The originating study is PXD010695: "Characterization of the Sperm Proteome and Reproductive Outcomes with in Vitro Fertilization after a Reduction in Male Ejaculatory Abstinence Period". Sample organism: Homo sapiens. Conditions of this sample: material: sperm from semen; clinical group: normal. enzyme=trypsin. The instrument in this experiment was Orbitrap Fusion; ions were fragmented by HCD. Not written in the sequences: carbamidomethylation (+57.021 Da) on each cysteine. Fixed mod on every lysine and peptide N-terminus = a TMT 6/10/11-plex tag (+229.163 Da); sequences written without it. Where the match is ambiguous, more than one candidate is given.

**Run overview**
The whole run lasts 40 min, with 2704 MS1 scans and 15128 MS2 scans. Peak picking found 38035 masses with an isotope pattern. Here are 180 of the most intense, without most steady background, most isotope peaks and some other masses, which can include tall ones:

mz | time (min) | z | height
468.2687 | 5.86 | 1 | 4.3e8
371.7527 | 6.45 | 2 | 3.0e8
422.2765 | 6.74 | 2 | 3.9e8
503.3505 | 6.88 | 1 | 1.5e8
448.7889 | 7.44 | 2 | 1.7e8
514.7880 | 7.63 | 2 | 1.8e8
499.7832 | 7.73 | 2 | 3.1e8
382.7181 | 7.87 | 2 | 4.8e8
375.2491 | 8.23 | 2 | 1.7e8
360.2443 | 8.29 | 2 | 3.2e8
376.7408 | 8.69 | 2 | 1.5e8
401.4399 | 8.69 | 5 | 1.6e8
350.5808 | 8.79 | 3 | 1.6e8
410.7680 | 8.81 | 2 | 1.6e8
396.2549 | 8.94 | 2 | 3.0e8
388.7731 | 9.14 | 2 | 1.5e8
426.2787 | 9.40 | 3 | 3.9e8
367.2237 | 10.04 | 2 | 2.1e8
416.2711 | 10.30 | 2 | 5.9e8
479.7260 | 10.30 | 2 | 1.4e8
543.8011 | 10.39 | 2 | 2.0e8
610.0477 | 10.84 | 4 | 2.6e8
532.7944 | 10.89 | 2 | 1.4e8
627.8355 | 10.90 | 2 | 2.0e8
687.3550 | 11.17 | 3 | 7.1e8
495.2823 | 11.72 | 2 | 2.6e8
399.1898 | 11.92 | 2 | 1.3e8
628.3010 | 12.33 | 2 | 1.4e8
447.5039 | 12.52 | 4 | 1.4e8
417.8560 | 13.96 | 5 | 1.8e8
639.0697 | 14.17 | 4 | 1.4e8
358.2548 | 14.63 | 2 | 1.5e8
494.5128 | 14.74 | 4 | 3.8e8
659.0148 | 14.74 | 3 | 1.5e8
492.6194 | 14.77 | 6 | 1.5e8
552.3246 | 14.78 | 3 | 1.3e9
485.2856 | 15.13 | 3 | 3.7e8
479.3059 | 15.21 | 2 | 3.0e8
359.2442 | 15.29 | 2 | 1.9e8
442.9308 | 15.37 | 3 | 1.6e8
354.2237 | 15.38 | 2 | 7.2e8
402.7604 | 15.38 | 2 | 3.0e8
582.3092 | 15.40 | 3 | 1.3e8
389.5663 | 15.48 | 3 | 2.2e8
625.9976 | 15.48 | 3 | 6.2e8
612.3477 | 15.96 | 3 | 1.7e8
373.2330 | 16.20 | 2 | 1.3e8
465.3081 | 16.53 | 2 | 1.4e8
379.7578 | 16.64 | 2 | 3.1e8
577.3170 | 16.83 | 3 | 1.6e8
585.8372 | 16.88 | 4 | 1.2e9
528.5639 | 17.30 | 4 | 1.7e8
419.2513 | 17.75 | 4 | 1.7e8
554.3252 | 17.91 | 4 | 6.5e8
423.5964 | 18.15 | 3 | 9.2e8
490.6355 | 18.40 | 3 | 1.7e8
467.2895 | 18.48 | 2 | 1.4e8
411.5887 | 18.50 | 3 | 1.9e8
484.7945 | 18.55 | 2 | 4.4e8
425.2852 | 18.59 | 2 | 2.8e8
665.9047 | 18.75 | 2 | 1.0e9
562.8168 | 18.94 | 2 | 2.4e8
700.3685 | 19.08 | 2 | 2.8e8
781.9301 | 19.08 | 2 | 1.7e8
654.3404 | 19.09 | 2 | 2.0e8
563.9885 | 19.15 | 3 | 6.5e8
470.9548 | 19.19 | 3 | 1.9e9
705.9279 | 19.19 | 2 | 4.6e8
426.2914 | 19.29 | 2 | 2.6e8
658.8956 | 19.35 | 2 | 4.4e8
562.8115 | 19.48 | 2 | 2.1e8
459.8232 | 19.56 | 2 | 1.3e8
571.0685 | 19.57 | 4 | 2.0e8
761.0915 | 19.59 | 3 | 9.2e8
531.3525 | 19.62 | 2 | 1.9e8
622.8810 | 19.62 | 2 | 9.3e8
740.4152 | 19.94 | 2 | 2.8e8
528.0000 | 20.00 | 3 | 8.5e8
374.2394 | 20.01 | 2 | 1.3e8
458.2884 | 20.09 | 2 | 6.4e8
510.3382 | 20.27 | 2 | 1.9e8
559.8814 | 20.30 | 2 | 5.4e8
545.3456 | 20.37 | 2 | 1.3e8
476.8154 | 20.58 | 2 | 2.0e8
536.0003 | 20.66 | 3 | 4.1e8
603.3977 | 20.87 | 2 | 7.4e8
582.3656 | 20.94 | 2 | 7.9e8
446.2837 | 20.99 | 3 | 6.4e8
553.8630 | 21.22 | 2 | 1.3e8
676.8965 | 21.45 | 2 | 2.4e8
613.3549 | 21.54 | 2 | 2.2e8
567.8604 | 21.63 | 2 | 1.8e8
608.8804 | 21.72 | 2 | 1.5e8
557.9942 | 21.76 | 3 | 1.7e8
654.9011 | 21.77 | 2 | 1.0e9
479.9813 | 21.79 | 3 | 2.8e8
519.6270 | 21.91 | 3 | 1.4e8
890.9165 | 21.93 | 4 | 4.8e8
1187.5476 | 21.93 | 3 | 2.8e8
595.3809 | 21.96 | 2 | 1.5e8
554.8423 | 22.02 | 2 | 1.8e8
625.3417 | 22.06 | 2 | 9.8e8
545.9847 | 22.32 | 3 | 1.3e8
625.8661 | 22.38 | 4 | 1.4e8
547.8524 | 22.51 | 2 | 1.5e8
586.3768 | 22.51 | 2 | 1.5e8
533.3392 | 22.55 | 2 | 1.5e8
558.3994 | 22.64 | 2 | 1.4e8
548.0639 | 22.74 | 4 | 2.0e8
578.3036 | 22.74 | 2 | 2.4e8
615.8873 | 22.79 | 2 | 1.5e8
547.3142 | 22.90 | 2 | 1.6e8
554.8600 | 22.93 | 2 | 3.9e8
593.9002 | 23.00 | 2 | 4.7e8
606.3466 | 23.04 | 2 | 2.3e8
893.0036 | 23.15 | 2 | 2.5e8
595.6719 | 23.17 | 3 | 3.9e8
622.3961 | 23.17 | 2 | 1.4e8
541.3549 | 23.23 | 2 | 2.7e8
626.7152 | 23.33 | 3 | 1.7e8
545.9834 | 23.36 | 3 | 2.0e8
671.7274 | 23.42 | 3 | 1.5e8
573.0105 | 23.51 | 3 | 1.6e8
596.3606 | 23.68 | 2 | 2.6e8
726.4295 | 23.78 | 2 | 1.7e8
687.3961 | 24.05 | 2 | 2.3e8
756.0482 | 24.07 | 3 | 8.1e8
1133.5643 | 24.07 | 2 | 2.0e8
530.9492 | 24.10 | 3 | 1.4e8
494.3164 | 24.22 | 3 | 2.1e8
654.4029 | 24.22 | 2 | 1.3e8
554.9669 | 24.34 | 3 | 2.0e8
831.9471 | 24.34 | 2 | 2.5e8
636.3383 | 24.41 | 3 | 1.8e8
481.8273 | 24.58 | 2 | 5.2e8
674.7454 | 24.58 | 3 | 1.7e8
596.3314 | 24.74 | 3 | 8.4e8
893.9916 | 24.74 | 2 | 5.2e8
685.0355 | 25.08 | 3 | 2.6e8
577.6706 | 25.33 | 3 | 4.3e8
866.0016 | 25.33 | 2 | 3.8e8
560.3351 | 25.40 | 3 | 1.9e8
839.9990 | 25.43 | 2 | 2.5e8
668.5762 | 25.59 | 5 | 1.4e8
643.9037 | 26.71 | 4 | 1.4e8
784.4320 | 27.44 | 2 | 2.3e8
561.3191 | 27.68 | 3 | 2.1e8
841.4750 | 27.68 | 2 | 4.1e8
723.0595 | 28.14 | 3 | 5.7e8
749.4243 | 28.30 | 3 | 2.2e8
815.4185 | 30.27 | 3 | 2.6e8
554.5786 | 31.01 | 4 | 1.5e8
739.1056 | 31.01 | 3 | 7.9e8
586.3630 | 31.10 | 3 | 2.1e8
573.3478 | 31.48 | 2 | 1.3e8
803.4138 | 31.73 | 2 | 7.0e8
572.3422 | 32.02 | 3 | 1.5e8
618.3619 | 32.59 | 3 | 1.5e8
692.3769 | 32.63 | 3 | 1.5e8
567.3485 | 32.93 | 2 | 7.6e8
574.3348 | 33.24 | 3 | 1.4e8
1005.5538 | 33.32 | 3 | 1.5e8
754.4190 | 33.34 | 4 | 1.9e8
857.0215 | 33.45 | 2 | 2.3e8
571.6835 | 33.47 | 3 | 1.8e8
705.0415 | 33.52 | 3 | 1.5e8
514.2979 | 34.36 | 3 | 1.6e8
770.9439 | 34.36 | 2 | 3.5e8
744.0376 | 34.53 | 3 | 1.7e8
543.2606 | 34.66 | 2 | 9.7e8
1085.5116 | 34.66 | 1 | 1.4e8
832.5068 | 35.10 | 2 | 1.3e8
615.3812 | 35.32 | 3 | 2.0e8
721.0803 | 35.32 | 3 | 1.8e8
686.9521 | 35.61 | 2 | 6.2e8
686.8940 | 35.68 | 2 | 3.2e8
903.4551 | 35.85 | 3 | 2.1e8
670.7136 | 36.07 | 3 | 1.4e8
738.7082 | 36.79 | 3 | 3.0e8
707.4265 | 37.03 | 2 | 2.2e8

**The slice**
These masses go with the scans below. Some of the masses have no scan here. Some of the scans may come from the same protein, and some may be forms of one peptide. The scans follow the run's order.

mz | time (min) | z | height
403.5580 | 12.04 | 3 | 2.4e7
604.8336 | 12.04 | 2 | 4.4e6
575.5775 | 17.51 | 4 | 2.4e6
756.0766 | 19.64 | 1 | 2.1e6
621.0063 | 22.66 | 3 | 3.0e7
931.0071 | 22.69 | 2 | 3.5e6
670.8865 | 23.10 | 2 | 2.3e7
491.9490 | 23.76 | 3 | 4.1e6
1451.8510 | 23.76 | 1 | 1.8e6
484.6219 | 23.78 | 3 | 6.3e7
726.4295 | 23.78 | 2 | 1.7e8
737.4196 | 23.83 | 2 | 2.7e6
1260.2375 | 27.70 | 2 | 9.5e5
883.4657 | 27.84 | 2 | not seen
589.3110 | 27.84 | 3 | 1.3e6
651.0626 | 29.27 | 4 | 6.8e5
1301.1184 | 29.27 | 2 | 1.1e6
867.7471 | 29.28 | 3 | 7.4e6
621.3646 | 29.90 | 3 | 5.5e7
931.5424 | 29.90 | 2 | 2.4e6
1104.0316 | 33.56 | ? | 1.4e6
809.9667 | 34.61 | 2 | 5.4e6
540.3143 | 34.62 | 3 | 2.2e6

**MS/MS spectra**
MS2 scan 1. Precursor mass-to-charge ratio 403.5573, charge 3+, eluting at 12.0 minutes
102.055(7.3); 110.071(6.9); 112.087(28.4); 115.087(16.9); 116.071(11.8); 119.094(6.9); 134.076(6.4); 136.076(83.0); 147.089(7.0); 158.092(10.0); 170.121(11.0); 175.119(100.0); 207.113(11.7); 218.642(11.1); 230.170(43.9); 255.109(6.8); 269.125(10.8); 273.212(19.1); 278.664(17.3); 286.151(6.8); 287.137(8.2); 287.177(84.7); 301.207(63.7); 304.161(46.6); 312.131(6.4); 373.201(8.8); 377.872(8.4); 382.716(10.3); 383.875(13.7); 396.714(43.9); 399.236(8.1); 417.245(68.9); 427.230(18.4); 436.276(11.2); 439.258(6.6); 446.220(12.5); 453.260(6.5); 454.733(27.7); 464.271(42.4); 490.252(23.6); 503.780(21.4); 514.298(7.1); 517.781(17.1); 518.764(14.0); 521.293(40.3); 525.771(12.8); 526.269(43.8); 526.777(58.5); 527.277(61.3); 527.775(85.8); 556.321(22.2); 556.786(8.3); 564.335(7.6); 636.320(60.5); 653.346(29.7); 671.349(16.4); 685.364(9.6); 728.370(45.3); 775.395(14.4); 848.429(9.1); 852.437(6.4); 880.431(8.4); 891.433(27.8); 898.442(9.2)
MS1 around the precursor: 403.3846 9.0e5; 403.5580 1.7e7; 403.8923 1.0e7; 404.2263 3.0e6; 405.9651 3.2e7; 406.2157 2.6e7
Top hit: AYGDRIER
Confidence: secure
Marked peaks: y1 175.119, y4^2+ 287.177, imm Y 136.076, y3 417.245, b1 301.207, b4 636.320, y2 304.161, y6-17 728.370, intact tag 230.170, b5^2+ 396.714, b2 464.271, b3 521.293, imm R-17 112.087, y7-17 891.433, y7^2+ 454.733, y4-17 556.321, a1 273.212, y4-17^2+ 278.664, b7^2+ 517.781, y5-17 671.349, b5-17 775.395, y7-17^2+ 446.220, a2 436.276, y1-17 158.092, y6^2+ 373.201, y2-17 287.137, y3-18 399.236, imm E 102.055, y2-18 286.151, b6^2+ 453.260

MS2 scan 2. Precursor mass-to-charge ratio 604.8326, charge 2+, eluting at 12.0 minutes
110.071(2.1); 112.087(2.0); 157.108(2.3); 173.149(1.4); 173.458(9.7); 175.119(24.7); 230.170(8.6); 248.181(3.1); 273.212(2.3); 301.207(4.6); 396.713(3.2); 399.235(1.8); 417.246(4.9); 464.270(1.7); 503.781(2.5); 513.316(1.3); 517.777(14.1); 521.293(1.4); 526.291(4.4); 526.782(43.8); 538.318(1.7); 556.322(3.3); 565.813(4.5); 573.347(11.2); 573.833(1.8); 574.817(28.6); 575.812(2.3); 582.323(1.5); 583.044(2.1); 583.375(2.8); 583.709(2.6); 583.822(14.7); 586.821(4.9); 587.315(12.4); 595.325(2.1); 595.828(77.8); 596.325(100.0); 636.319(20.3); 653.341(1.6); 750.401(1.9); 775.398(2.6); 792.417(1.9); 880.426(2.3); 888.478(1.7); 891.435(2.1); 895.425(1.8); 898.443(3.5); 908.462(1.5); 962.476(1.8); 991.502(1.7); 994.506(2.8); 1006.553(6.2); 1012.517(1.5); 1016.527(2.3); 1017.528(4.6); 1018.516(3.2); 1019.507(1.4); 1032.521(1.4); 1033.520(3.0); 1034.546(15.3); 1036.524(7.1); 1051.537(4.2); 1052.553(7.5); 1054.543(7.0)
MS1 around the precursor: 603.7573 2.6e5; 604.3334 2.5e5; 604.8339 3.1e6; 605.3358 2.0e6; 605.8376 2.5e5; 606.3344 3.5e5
The same neutral mass as scan 1, at another charge and at about the same time. Recurring here: that scan's b1, b2, b3, b4, b5^2+, b7^2+, y1 and y3.
Top hit: AYGDRIER
Confidence: secure
Marked peaks: p-17^2+ 596.325, p-18^2+ 595.828, y1 175.119, b4 636.319, b7 1034.546, b7^2+ 517.777, y4 573.347, intact tag 230.170, a7 1006.553, y3 417.246, b1 301.207, b7-17 1017.528, y4-17 556.322, b5^2+ 396.713, b5-17 775.398, y1-18 157.108, b7-18 1016.527, a1 273.212, y7-17 891.435, imm R-17 112.087, b5 792.417, y3-18 399.235, b2 464.270, b6-17 888.478, y7 908.462, b3 521.293

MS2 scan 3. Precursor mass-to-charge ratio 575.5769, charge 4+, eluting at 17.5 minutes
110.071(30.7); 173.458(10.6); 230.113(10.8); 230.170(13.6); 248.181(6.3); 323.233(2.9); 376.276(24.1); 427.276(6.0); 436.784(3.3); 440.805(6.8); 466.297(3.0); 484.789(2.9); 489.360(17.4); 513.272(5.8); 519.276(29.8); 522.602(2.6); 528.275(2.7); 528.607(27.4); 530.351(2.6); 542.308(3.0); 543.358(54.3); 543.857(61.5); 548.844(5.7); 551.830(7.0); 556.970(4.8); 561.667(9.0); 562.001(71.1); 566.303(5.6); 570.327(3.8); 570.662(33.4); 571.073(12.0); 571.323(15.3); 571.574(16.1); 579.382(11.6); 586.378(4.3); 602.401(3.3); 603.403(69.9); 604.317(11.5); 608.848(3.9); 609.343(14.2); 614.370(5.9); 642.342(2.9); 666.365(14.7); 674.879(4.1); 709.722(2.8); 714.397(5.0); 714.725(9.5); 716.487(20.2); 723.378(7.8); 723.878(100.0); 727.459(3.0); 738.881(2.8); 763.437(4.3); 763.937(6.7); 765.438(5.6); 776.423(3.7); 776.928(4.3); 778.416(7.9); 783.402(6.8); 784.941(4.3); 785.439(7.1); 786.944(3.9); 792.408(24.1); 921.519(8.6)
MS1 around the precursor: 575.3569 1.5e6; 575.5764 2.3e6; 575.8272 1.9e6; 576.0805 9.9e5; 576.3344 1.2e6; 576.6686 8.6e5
Top hit: EGVKTENN(deam)DHINLK
Confidence: uncertain
Alternative assignments: EGVKTEN(deam)NDHINLK (uncertain)
The doubt is over which residue is modified.
Marked peaks (first sequence): b9^2+ 723.878, y3 603.403, imm H 110.071, b10^3+ 528.607, y1 376.276, b10^2+ 792.408, y4 716.487, y2 489.360, p-17^4+ iso1 571.574, p-17^4+ 571.323, b8^2+ 666.365, intact tag 230.170, p-18^4+ 571.073, b12^3+ 604.317, b6^2+ 551.830, b10-18^2+ 783.402, y5^2+ 427.276, b11^3+ 566.303, y3-17 586.378, b7^2+ 608.848, b4^2+ 436.784, y7^2+ 542.308, y6^2+ 484.789

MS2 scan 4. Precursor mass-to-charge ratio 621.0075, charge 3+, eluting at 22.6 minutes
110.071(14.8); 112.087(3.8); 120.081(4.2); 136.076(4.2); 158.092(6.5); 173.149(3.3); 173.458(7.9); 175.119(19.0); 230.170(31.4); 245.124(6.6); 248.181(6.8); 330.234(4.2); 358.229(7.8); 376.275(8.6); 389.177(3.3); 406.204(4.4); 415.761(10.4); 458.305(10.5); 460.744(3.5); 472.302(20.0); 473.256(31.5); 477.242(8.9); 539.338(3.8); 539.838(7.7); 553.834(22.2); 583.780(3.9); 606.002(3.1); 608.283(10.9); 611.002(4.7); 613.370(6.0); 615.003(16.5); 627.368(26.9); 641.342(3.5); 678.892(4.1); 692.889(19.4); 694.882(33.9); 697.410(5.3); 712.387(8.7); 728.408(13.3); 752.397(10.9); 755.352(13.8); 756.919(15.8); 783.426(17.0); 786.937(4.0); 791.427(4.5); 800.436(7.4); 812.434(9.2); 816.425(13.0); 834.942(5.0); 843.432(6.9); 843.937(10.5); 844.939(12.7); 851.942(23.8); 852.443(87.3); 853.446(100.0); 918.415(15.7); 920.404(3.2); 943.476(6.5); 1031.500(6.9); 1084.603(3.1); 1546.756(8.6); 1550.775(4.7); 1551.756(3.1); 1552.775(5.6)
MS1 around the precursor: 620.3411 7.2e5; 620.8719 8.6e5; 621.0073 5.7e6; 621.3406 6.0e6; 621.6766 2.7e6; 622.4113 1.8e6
Top hit: QDKIYFMAGSSR
Confidence: secure
Marked peaks: y10^2+ 694.882, b2 473.256, intact tag 230.170, b6^2+ 627.368, b5^2+ 553.834, b4^2+ 472.302, b7^2+ 692.889, y1 175.119, p-18^3+ 615.003, b9^2+ 756.919, y8 918.415, y7 755.352, b8^2+ 728.408, y6 608.283, y11^2+ 752.397, b3^2+ 415.761, y5 477.242, b1 358.229, b10^2+ 800.436, y9 1031.500, y2-17 245.124, y1-17 158.092, b11-18^2+ 834.942, b10-18^2+ 791.427, y4 406.204, a1 330.234, imm F 120.081, imm Y 136.076, imm R-17 112.087, y4-17 389.177

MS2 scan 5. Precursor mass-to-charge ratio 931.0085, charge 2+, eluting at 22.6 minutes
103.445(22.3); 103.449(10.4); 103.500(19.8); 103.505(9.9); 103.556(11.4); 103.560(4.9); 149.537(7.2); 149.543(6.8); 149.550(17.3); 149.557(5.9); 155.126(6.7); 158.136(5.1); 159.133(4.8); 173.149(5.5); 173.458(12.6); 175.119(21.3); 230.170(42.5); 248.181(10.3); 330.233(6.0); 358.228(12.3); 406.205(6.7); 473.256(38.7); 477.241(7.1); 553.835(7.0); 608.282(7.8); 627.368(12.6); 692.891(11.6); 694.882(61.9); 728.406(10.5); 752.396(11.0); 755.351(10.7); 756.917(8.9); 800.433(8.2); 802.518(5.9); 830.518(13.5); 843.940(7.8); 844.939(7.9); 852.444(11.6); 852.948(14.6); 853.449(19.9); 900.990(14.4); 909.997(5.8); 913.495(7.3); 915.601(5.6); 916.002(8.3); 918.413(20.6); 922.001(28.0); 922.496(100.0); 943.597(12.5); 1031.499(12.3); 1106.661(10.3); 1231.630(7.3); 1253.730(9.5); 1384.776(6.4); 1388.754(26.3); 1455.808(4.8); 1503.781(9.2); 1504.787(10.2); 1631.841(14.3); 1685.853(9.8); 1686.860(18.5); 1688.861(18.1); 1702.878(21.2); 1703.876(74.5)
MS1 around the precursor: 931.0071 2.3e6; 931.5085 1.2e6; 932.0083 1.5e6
The same neutral mass as scan 4, in a different charge state and at about the same time. The peaks in common include that scan's y4, y5, y6, y7, y8, y9, y10^2+ and y11^2+.
Top hit: QDKIYFMAGSSR
Confidence: secure
Marked peaks: p-17^2+ 922.496, y10^2+ 694.882, intact tag 230.170, b2 473.256, p-18^2+ 922.001, y10 1388.754, y1 175.119, y8 918.413, b3 830.518, b6^2+ 627.368, b4 943.597, y9 1031.499, b1 358.228, b7^2+ 692.891, y11^2+ 752.396, y7 755.351, b8^2+ 728.406, b5 1106.661, y11 iso1 1504.787, b6 1253.730, y11 1503.781, b9^2+ 756.917, b10^2+ 800.433, y6 608.282, y5 477.241, y4 406.205, b7 1384.776, a1 330.233, a3 802.518, a4 915.601, b8 1455.808

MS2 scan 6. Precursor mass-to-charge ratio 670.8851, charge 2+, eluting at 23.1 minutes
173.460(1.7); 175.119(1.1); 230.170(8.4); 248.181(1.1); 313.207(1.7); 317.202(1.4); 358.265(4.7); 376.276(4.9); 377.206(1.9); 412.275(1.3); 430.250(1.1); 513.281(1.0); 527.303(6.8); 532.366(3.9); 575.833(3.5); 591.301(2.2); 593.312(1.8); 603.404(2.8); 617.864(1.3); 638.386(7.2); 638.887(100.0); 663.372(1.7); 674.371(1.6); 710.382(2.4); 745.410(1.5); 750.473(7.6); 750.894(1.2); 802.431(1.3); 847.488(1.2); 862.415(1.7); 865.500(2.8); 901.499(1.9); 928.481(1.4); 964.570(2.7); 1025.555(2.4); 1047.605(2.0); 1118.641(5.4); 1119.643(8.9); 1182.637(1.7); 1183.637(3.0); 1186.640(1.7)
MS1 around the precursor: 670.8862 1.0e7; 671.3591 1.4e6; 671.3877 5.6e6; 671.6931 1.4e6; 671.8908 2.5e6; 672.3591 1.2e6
Top hit: M(ox)VDFAGVK
Confidence: probable
Marked peaks: p-64^2+ 638.887, intact tag 230.170, y5 750.473, b3-64 527.303, y1 376.276, y1-18 358.265, y3 532.366, y4 603.404, y6 865.500, y7 964.570, b3 591.301, b7-64 901.499, b1 377.206, b4-64 674.371, b5-64 745.410, b6-64 802.431, b2-64 412.275, y6-18 847.488

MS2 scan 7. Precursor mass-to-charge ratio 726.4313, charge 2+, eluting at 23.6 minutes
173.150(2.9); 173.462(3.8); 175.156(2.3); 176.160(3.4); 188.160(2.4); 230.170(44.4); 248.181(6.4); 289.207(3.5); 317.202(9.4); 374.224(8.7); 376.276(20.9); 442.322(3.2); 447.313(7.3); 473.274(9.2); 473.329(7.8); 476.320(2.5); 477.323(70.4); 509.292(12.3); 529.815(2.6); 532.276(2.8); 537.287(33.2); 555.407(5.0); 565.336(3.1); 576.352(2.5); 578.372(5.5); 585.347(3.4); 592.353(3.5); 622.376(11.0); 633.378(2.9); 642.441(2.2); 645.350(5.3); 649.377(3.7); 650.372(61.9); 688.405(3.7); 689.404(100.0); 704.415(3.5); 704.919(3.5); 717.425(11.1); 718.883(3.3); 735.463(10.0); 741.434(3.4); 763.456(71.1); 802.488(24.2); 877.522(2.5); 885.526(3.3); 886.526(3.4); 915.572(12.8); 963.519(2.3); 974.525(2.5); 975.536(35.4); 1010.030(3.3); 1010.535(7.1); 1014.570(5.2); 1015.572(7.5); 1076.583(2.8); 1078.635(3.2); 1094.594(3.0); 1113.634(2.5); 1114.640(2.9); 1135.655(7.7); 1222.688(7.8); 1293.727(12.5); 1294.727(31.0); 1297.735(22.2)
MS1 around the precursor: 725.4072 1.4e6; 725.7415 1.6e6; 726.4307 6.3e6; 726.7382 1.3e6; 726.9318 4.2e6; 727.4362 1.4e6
Top hit: SGYLLPDTK
Confidence: secure
Marked peaks: y4 689.404, b5 763.456, y2 477.323, b4 650.372, intact tag 230.170, b7 975.536, b3 537.287, y5 802.488, y1 376.276, y6 915.572, a3 509.292, p-18^2+ 717.425, a4 622.376, a5 735.463, b1 317.202, b2 374.224, y8 1135.655, y3 592.353, a1 289.207, y7 1078.635, b8 1076.583

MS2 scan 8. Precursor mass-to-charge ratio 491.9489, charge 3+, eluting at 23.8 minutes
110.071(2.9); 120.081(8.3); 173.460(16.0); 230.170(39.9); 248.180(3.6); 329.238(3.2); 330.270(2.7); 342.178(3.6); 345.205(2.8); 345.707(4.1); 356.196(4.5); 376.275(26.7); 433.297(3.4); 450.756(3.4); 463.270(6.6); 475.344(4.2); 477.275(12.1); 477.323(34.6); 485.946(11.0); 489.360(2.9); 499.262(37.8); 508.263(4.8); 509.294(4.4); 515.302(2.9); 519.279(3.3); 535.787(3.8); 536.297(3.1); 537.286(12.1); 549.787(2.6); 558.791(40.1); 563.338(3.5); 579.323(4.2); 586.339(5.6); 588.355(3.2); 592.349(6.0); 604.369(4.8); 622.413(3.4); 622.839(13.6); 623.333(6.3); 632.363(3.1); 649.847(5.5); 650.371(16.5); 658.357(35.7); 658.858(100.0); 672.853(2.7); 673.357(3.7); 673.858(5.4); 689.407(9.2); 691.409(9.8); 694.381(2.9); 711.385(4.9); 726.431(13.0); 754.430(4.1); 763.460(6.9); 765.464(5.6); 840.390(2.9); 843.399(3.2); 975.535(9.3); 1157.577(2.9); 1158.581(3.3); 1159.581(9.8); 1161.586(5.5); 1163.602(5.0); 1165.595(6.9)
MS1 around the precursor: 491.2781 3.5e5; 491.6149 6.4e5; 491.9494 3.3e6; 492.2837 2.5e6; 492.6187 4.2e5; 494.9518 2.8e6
Relative to scan 7, this peptide measures about 21.98 Da heavier. The peaks in common include that scan's b3, b4, b5, y1 and y2. Moved by the same mass: scan 7's y4 to 711.385.
Top hit: SGYLLPDTK with a sodium ion in place of a proton (+21.982 Da); the site is not settled
Confidence: probable
Marked peaks: intact tag 230.170, y2 477.323, y1 376.275, b4 650.371, b3 537.286, p-18^3+ 485.946, b5 763.460, y4 711.385, y4^2+ 356.196, a3 509.294, y8^2+ 579.323, b3-18 519.279, b4-18 632.363

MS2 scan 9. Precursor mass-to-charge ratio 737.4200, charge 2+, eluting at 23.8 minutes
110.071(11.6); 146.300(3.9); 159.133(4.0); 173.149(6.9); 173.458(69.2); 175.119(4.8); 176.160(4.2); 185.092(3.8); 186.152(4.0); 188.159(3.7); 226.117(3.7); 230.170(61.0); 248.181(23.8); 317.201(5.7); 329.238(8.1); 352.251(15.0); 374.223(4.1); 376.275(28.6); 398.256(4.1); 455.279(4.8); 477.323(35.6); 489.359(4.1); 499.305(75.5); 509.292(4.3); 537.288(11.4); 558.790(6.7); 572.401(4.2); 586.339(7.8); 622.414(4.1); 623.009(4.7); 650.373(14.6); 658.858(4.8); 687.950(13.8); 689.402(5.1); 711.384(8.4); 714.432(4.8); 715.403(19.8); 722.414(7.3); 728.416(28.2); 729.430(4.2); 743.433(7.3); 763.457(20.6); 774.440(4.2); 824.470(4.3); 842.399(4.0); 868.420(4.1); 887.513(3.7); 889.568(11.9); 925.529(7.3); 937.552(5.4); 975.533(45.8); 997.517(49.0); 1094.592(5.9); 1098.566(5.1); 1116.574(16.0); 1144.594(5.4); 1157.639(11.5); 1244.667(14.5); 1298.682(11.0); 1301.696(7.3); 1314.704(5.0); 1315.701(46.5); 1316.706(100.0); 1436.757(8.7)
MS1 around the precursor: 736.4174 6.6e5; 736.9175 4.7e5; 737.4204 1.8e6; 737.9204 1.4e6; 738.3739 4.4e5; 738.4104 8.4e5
The same neutral mass as scan 8, at another charge and at about the same time. Shared peaks include that scan's b3, b4, b5, y1, y2 and y4.
Top hit: SGYLLPDTK + a sodium ion in place of a proton (+21.982 Da) (site open)
Confidence: probable
Marked peaks: intact tag 230.170, b7 997.517, y2 477.323, y1 376.275, p-18^2+ 728.416, b5 763.457, b4 650.373, y8 1157.639, b3 537.288, y4 711.384, b1 317.201, y6 937.552, b8 1098.566, y5 824.470, a3 509.292, b2 374.223

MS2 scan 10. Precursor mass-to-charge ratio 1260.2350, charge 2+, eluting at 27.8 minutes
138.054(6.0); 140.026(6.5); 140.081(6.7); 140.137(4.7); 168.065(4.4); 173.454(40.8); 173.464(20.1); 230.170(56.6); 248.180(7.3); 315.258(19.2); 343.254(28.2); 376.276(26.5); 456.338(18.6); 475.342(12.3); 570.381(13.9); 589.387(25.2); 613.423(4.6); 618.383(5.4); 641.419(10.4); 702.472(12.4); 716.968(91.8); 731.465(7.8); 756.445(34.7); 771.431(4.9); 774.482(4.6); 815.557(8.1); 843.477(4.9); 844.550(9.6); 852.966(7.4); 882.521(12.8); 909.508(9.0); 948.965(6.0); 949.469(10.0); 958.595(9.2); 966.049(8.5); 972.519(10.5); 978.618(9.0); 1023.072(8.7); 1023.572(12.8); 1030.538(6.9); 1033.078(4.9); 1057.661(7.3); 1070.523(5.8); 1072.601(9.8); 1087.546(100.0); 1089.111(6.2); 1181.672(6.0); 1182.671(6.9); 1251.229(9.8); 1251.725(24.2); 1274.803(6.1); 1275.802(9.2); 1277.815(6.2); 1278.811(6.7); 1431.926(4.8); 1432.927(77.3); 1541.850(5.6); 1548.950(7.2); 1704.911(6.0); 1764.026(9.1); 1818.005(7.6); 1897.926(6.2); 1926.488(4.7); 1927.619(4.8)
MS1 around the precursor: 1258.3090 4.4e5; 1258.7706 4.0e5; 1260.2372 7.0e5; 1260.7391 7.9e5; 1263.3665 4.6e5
Top hit: IINADSEDPKYIINVK
Confidence: secure
Marked peaks: b8 1087.546, y8^2+ 716.968, y8 1432.927, intact tag 230.170, b5 756.445, b1 343.254, y1 376.276, y3 589.387, p-17^2+ 1251.725, a1 315.258, b2 456.338, b3 570.381, y11^2+ 882.521, y14-18^2+ 1023.572, y4 702.472, y2 475.342, b7 972.519, b4 641.419, p-18^2+ 1251.229, b15^2+ 1072.601, PKYII internal 844.550, PKYIIN internal 958.595, y11 1764.026, y6 978.618, b12^2+ 909.508, b14^2+ 1023.072, b13^2+ 966.049, y5 815.557, PKYI internal 731.465, b12 1818.005, b11^2+ 852.966, y15^2+ 1089.111, b11 1704.911, b8-17 1070.523, b10 1541.850, PKY internal 618.383, b6 843.477, b10^2+ 771.431, y9^2+ 774.482, a4 613.423

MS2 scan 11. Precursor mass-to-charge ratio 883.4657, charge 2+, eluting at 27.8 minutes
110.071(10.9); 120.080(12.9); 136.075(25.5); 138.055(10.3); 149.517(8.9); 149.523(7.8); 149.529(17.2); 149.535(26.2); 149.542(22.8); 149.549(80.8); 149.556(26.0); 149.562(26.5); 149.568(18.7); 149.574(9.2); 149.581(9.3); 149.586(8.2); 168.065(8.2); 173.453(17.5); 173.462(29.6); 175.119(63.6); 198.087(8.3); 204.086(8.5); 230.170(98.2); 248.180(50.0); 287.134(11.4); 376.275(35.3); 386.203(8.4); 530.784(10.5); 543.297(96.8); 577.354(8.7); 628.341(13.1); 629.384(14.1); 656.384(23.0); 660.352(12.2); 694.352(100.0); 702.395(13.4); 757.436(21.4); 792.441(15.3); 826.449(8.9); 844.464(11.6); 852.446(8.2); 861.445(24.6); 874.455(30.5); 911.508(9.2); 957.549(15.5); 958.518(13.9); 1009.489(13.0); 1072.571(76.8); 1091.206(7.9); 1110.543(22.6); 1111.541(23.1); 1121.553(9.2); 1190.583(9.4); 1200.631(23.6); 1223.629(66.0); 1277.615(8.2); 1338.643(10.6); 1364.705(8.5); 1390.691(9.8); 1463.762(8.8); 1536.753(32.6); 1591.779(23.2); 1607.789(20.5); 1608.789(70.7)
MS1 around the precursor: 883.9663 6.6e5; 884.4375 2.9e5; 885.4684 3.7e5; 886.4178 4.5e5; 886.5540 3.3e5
Top hit: PTDITSLDQYVER
Confidence: secure
Marked peaks: y5 694.352, intact tag 230.170, b3 543.297, b8 1072.571, y10 1223.629, y1 175.119, p-18^2+ 874.455, imm Y 136.075, b9 1200.631, y9 iso1 1111.541, b4 656.384, y9 1110.543, b5 757.436, b7 957.549, y8 1009.489, b6 844.464, y2-17 287.134, y11 1338.643, b6-18 826.449, y3-17 386.203

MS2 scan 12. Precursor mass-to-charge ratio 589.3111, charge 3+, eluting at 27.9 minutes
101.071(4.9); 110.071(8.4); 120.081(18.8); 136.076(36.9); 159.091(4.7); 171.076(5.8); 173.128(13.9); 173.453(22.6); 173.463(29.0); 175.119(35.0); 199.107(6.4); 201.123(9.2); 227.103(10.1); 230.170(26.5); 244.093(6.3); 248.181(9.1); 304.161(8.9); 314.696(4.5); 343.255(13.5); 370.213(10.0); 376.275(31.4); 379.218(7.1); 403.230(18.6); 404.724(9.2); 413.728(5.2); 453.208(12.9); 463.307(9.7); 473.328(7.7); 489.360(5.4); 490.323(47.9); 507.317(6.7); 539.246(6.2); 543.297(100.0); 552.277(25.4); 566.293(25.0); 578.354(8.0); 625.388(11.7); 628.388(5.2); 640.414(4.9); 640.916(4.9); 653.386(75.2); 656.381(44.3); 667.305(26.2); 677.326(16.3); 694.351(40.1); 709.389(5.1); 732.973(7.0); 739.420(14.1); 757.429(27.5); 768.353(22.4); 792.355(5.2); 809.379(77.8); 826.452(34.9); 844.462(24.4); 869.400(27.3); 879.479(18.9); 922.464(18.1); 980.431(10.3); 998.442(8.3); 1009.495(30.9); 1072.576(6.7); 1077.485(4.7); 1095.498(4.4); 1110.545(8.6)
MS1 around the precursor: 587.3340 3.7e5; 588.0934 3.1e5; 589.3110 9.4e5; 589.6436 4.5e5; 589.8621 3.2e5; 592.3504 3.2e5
Same neutral mass as scan 11, in a different charge state and at about the same time. Shared peaks include scan 11's b4, b5, b6, b8, y1, y5, y8 and y9.
Top hit: PTDITSLDQYVER
Confidence: secure
Marked peaks: b3 543.297, y6 809.379, b4 656.381, y5 694.351, imm Y 136.076, y1 175.119, b6-18 826.452, y8 1009.495, b5 757.429, intact tag 230.170, y4 566.293, b6 844.462, y3 403.230, y7 922.464, y5-17 677.326, b5-18 739.420, SL-28 internal 173.128, SL internal 201.123, y2 304.161, y9 1110.545, b8 1072.576, DQ internal 244.093, y6-17 792.355, a4 628.388, imm Q 101.071

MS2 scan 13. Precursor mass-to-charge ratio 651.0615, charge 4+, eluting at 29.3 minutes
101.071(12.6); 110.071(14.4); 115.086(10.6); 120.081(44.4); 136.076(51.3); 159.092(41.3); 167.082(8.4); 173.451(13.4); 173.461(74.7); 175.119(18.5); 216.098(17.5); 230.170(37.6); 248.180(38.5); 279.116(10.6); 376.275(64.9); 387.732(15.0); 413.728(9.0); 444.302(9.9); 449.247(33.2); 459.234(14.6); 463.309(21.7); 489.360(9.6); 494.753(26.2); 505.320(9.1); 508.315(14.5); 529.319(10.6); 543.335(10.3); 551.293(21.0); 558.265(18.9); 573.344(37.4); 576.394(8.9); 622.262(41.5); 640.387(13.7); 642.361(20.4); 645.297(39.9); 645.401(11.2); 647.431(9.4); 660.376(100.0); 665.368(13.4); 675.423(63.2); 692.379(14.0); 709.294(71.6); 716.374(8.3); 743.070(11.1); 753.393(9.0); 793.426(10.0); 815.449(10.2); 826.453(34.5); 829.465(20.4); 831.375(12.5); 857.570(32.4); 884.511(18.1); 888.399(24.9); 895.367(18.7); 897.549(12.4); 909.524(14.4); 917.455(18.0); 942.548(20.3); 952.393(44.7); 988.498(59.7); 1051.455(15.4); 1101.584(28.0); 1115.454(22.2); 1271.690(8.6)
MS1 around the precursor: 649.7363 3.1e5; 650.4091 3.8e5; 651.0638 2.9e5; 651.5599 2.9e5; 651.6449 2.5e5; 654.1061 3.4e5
Top hit: LTESPCALVASQYGWSGNM(ox)ER
Confidence: secure
Marked peaks: b4 660.376, y6 709.294, b7 988.498, imm Y 136.076, y8 952.393, y5 622.262, imm W 159.092, y6-64 645.297, intact tag 230.170, b3 573.344, b8 1101.584, y8-64 888.399, y9 1115.454, b4-18 642.361, y5-64 558.265, y7 895.367, y1 175.119, b6 917.455, y9-64 1051.455, imm Q 101.071, y7-64 831.375, b2 444.302, b10 1271.690

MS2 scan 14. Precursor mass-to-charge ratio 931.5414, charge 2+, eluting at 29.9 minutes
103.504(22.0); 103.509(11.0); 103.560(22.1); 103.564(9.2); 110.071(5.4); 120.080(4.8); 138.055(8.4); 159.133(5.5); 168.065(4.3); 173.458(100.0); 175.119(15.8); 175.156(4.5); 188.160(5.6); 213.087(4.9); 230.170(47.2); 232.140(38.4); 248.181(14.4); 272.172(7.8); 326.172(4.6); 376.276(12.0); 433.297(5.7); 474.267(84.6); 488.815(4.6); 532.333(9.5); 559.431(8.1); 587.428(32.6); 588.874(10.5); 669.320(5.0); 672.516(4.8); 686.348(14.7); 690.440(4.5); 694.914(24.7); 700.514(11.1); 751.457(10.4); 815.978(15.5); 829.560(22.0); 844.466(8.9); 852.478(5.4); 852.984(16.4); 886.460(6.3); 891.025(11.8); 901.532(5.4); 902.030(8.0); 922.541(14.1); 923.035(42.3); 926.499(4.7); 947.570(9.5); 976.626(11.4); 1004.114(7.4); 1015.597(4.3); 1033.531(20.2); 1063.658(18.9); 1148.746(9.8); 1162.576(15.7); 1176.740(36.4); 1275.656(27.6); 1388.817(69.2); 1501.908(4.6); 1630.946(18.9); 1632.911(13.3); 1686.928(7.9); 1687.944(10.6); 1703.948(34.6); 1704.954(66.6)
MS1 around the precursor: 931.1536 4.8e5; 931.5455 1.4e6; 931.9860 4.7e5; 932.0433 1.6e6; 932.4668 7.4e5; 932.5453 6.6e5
Top hit: KIEFSLPDLEGR
Confidence: secure
Marked peaks: y4 474.267, b8 1388.817, intact tag 230.170, p-17^2+ 923.035, y2 232.140, b6 1176.740, b1 587.428, y11 1275.656, b8^2+ 694.914, b3 829.560, y9 1033.531, b5 1063.658, b10 1630.946, y1 175.119, y10 1162.576, b10^2+ 815.978, y6 686.348, p-18^2+ 922.541, b4 976.626, b2 700.514, b6^2+ 588.874, b9^2+ 751.457, a6 1148.746, a1 559.431, y8 886.460, y6-17 669.320, PD internal 213.087, imm F 120.080, a2 672.516, LPD internal 326.172, b9 1501.908

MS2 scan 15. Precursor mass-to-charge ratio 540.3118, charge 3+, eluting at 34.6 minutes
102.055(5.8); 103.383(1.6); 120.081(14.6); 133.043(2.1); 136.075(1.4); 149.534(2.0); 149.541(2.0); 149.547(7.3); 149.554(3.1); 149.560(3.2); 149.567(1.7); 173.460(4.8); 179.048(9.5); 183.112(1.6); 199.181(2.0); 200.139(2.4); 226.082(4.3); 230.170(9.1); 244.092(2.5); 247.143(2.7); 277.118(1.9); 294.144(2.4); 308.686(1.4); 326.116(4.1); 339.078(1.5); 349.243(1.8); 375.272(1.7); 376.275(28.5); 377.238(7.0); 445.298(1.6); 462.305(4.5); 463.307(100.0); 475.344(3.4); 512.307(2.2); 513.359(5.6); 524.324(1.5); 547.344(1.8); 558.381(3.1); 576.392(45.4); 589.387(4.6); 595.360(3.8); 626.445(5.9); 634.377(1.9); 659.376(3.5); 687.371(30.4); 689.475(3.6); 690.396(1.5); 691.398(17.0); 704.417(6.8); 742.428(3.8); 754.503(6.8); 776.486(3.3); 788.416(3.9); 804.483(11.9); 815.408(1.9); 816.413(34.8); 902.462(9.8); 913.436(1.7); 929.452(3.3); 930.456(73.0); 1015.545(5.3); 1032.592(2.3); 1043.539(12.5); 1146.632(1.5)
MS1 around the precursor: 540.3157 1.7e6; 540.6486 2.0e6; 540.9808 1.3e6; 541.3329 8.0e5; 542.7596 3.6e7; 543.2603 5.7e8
Top hit: FYFENLLSK
Confidence: secure
Marked peaks: y2 463.307, b5 930.456, y3 576.392, b4 816.413, b3 687.371, y1 376.275, imm F 120.081, b6 1043.539, a5 902.462, intact tag 230.170, b1 377.238, imm E 102.055, a6 1015.545, EN-18 internal 226.082, a4 788.416, y4 689.475, a3 659.376, y3-18 558.381, EN internal 244.092, a2 512.307, FE internal 277.118, a1 349.243, b5-17 913.436, y2-18 445.298, imm Y 136.075

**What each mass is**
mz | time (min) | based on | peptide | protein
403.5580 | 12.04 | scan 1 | AYGDRIER | HSP90B1
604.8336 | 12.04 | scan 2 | AYGDRIER | HSP90B1
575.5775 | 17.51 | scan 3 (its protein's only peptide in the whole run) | EGVKTENN(deam)DHINLK (site uncertain) | SUMO2 (rests on one peptide)
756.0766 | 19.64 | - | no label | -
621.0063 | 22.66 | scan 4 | QDKIYFMAGSSR | HSP90B1
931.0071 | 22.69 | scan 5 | QDKIYFMAGSSR | HSP90B1
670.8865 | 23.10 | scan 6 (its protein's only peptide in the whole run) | M(ox)VDFAGVK | COMT (rests on one peptide)
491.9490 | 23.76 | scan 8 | SGYLLPDTK plus a sodium ion in place of a proton (+21.982 Da), site not determined | HSP90B1
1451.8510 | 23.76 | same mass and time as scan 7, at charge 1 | SGYLLPDTK | HSP90B1
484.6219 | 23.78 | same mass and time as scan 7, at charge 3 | SGYLLPDTK | HSP90B1
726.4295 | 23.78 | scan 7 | SGYLLPDTK | HSP90B1
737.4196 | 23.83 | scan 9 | SGYLLPDTK and a sodium ion in place of a proton (+21.982 Da), position not fixed by the fragments | HSP90B1
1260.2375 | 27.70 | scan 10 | IINADSEDPKYIINVK | PSMC2
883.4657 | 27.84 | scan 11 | PTDITSLDQYVER | HSP90B1
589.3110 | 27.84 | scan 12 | PTDITSLDQYVER | HSP90B1
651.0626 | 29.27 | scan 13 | LTESPCALVASQYGWSGNM(ox)ER | HSP90B1
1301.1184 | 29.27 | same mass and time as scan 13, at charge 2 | LTESPCALVASQYGWSGNM(ox)ER | HSP90B1
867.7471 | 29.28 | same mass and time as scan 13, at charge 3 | LTESPCALVASQYGWSGNM(ox)ER | HSP90B1
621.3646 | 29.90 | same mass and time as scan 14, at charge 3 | KIEFSLPDLEGR | PSMC2
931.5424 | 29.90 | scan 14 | KIEFSLPDLEGR | PSMC2
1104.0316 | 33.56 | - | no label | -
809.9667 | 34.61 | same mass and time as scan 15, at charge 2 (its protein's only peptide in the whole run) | FYFENLLSK | CAMK2G (rests on one peptide)
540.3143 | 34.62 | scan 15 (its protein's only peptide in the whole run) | FYFENLLSK | CAMK2G (rests on one peptide)

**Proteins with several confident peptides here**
- Scans 1, 2, 4, 5, 7, 8, 9, 11, 12 and 13: 5 peptides of Endoplasmin (HSP90B1, P14625). These scans cover residues 518-530, 535-546, 640-660 and 725-741 of its 803 residues.
- Scans 10 and 14: 2 peptides of 26S proteasome regulatory subunit 7 (PSMC2, P35998). These scans cover residues 101-116 and 340-351 of its 433 residues.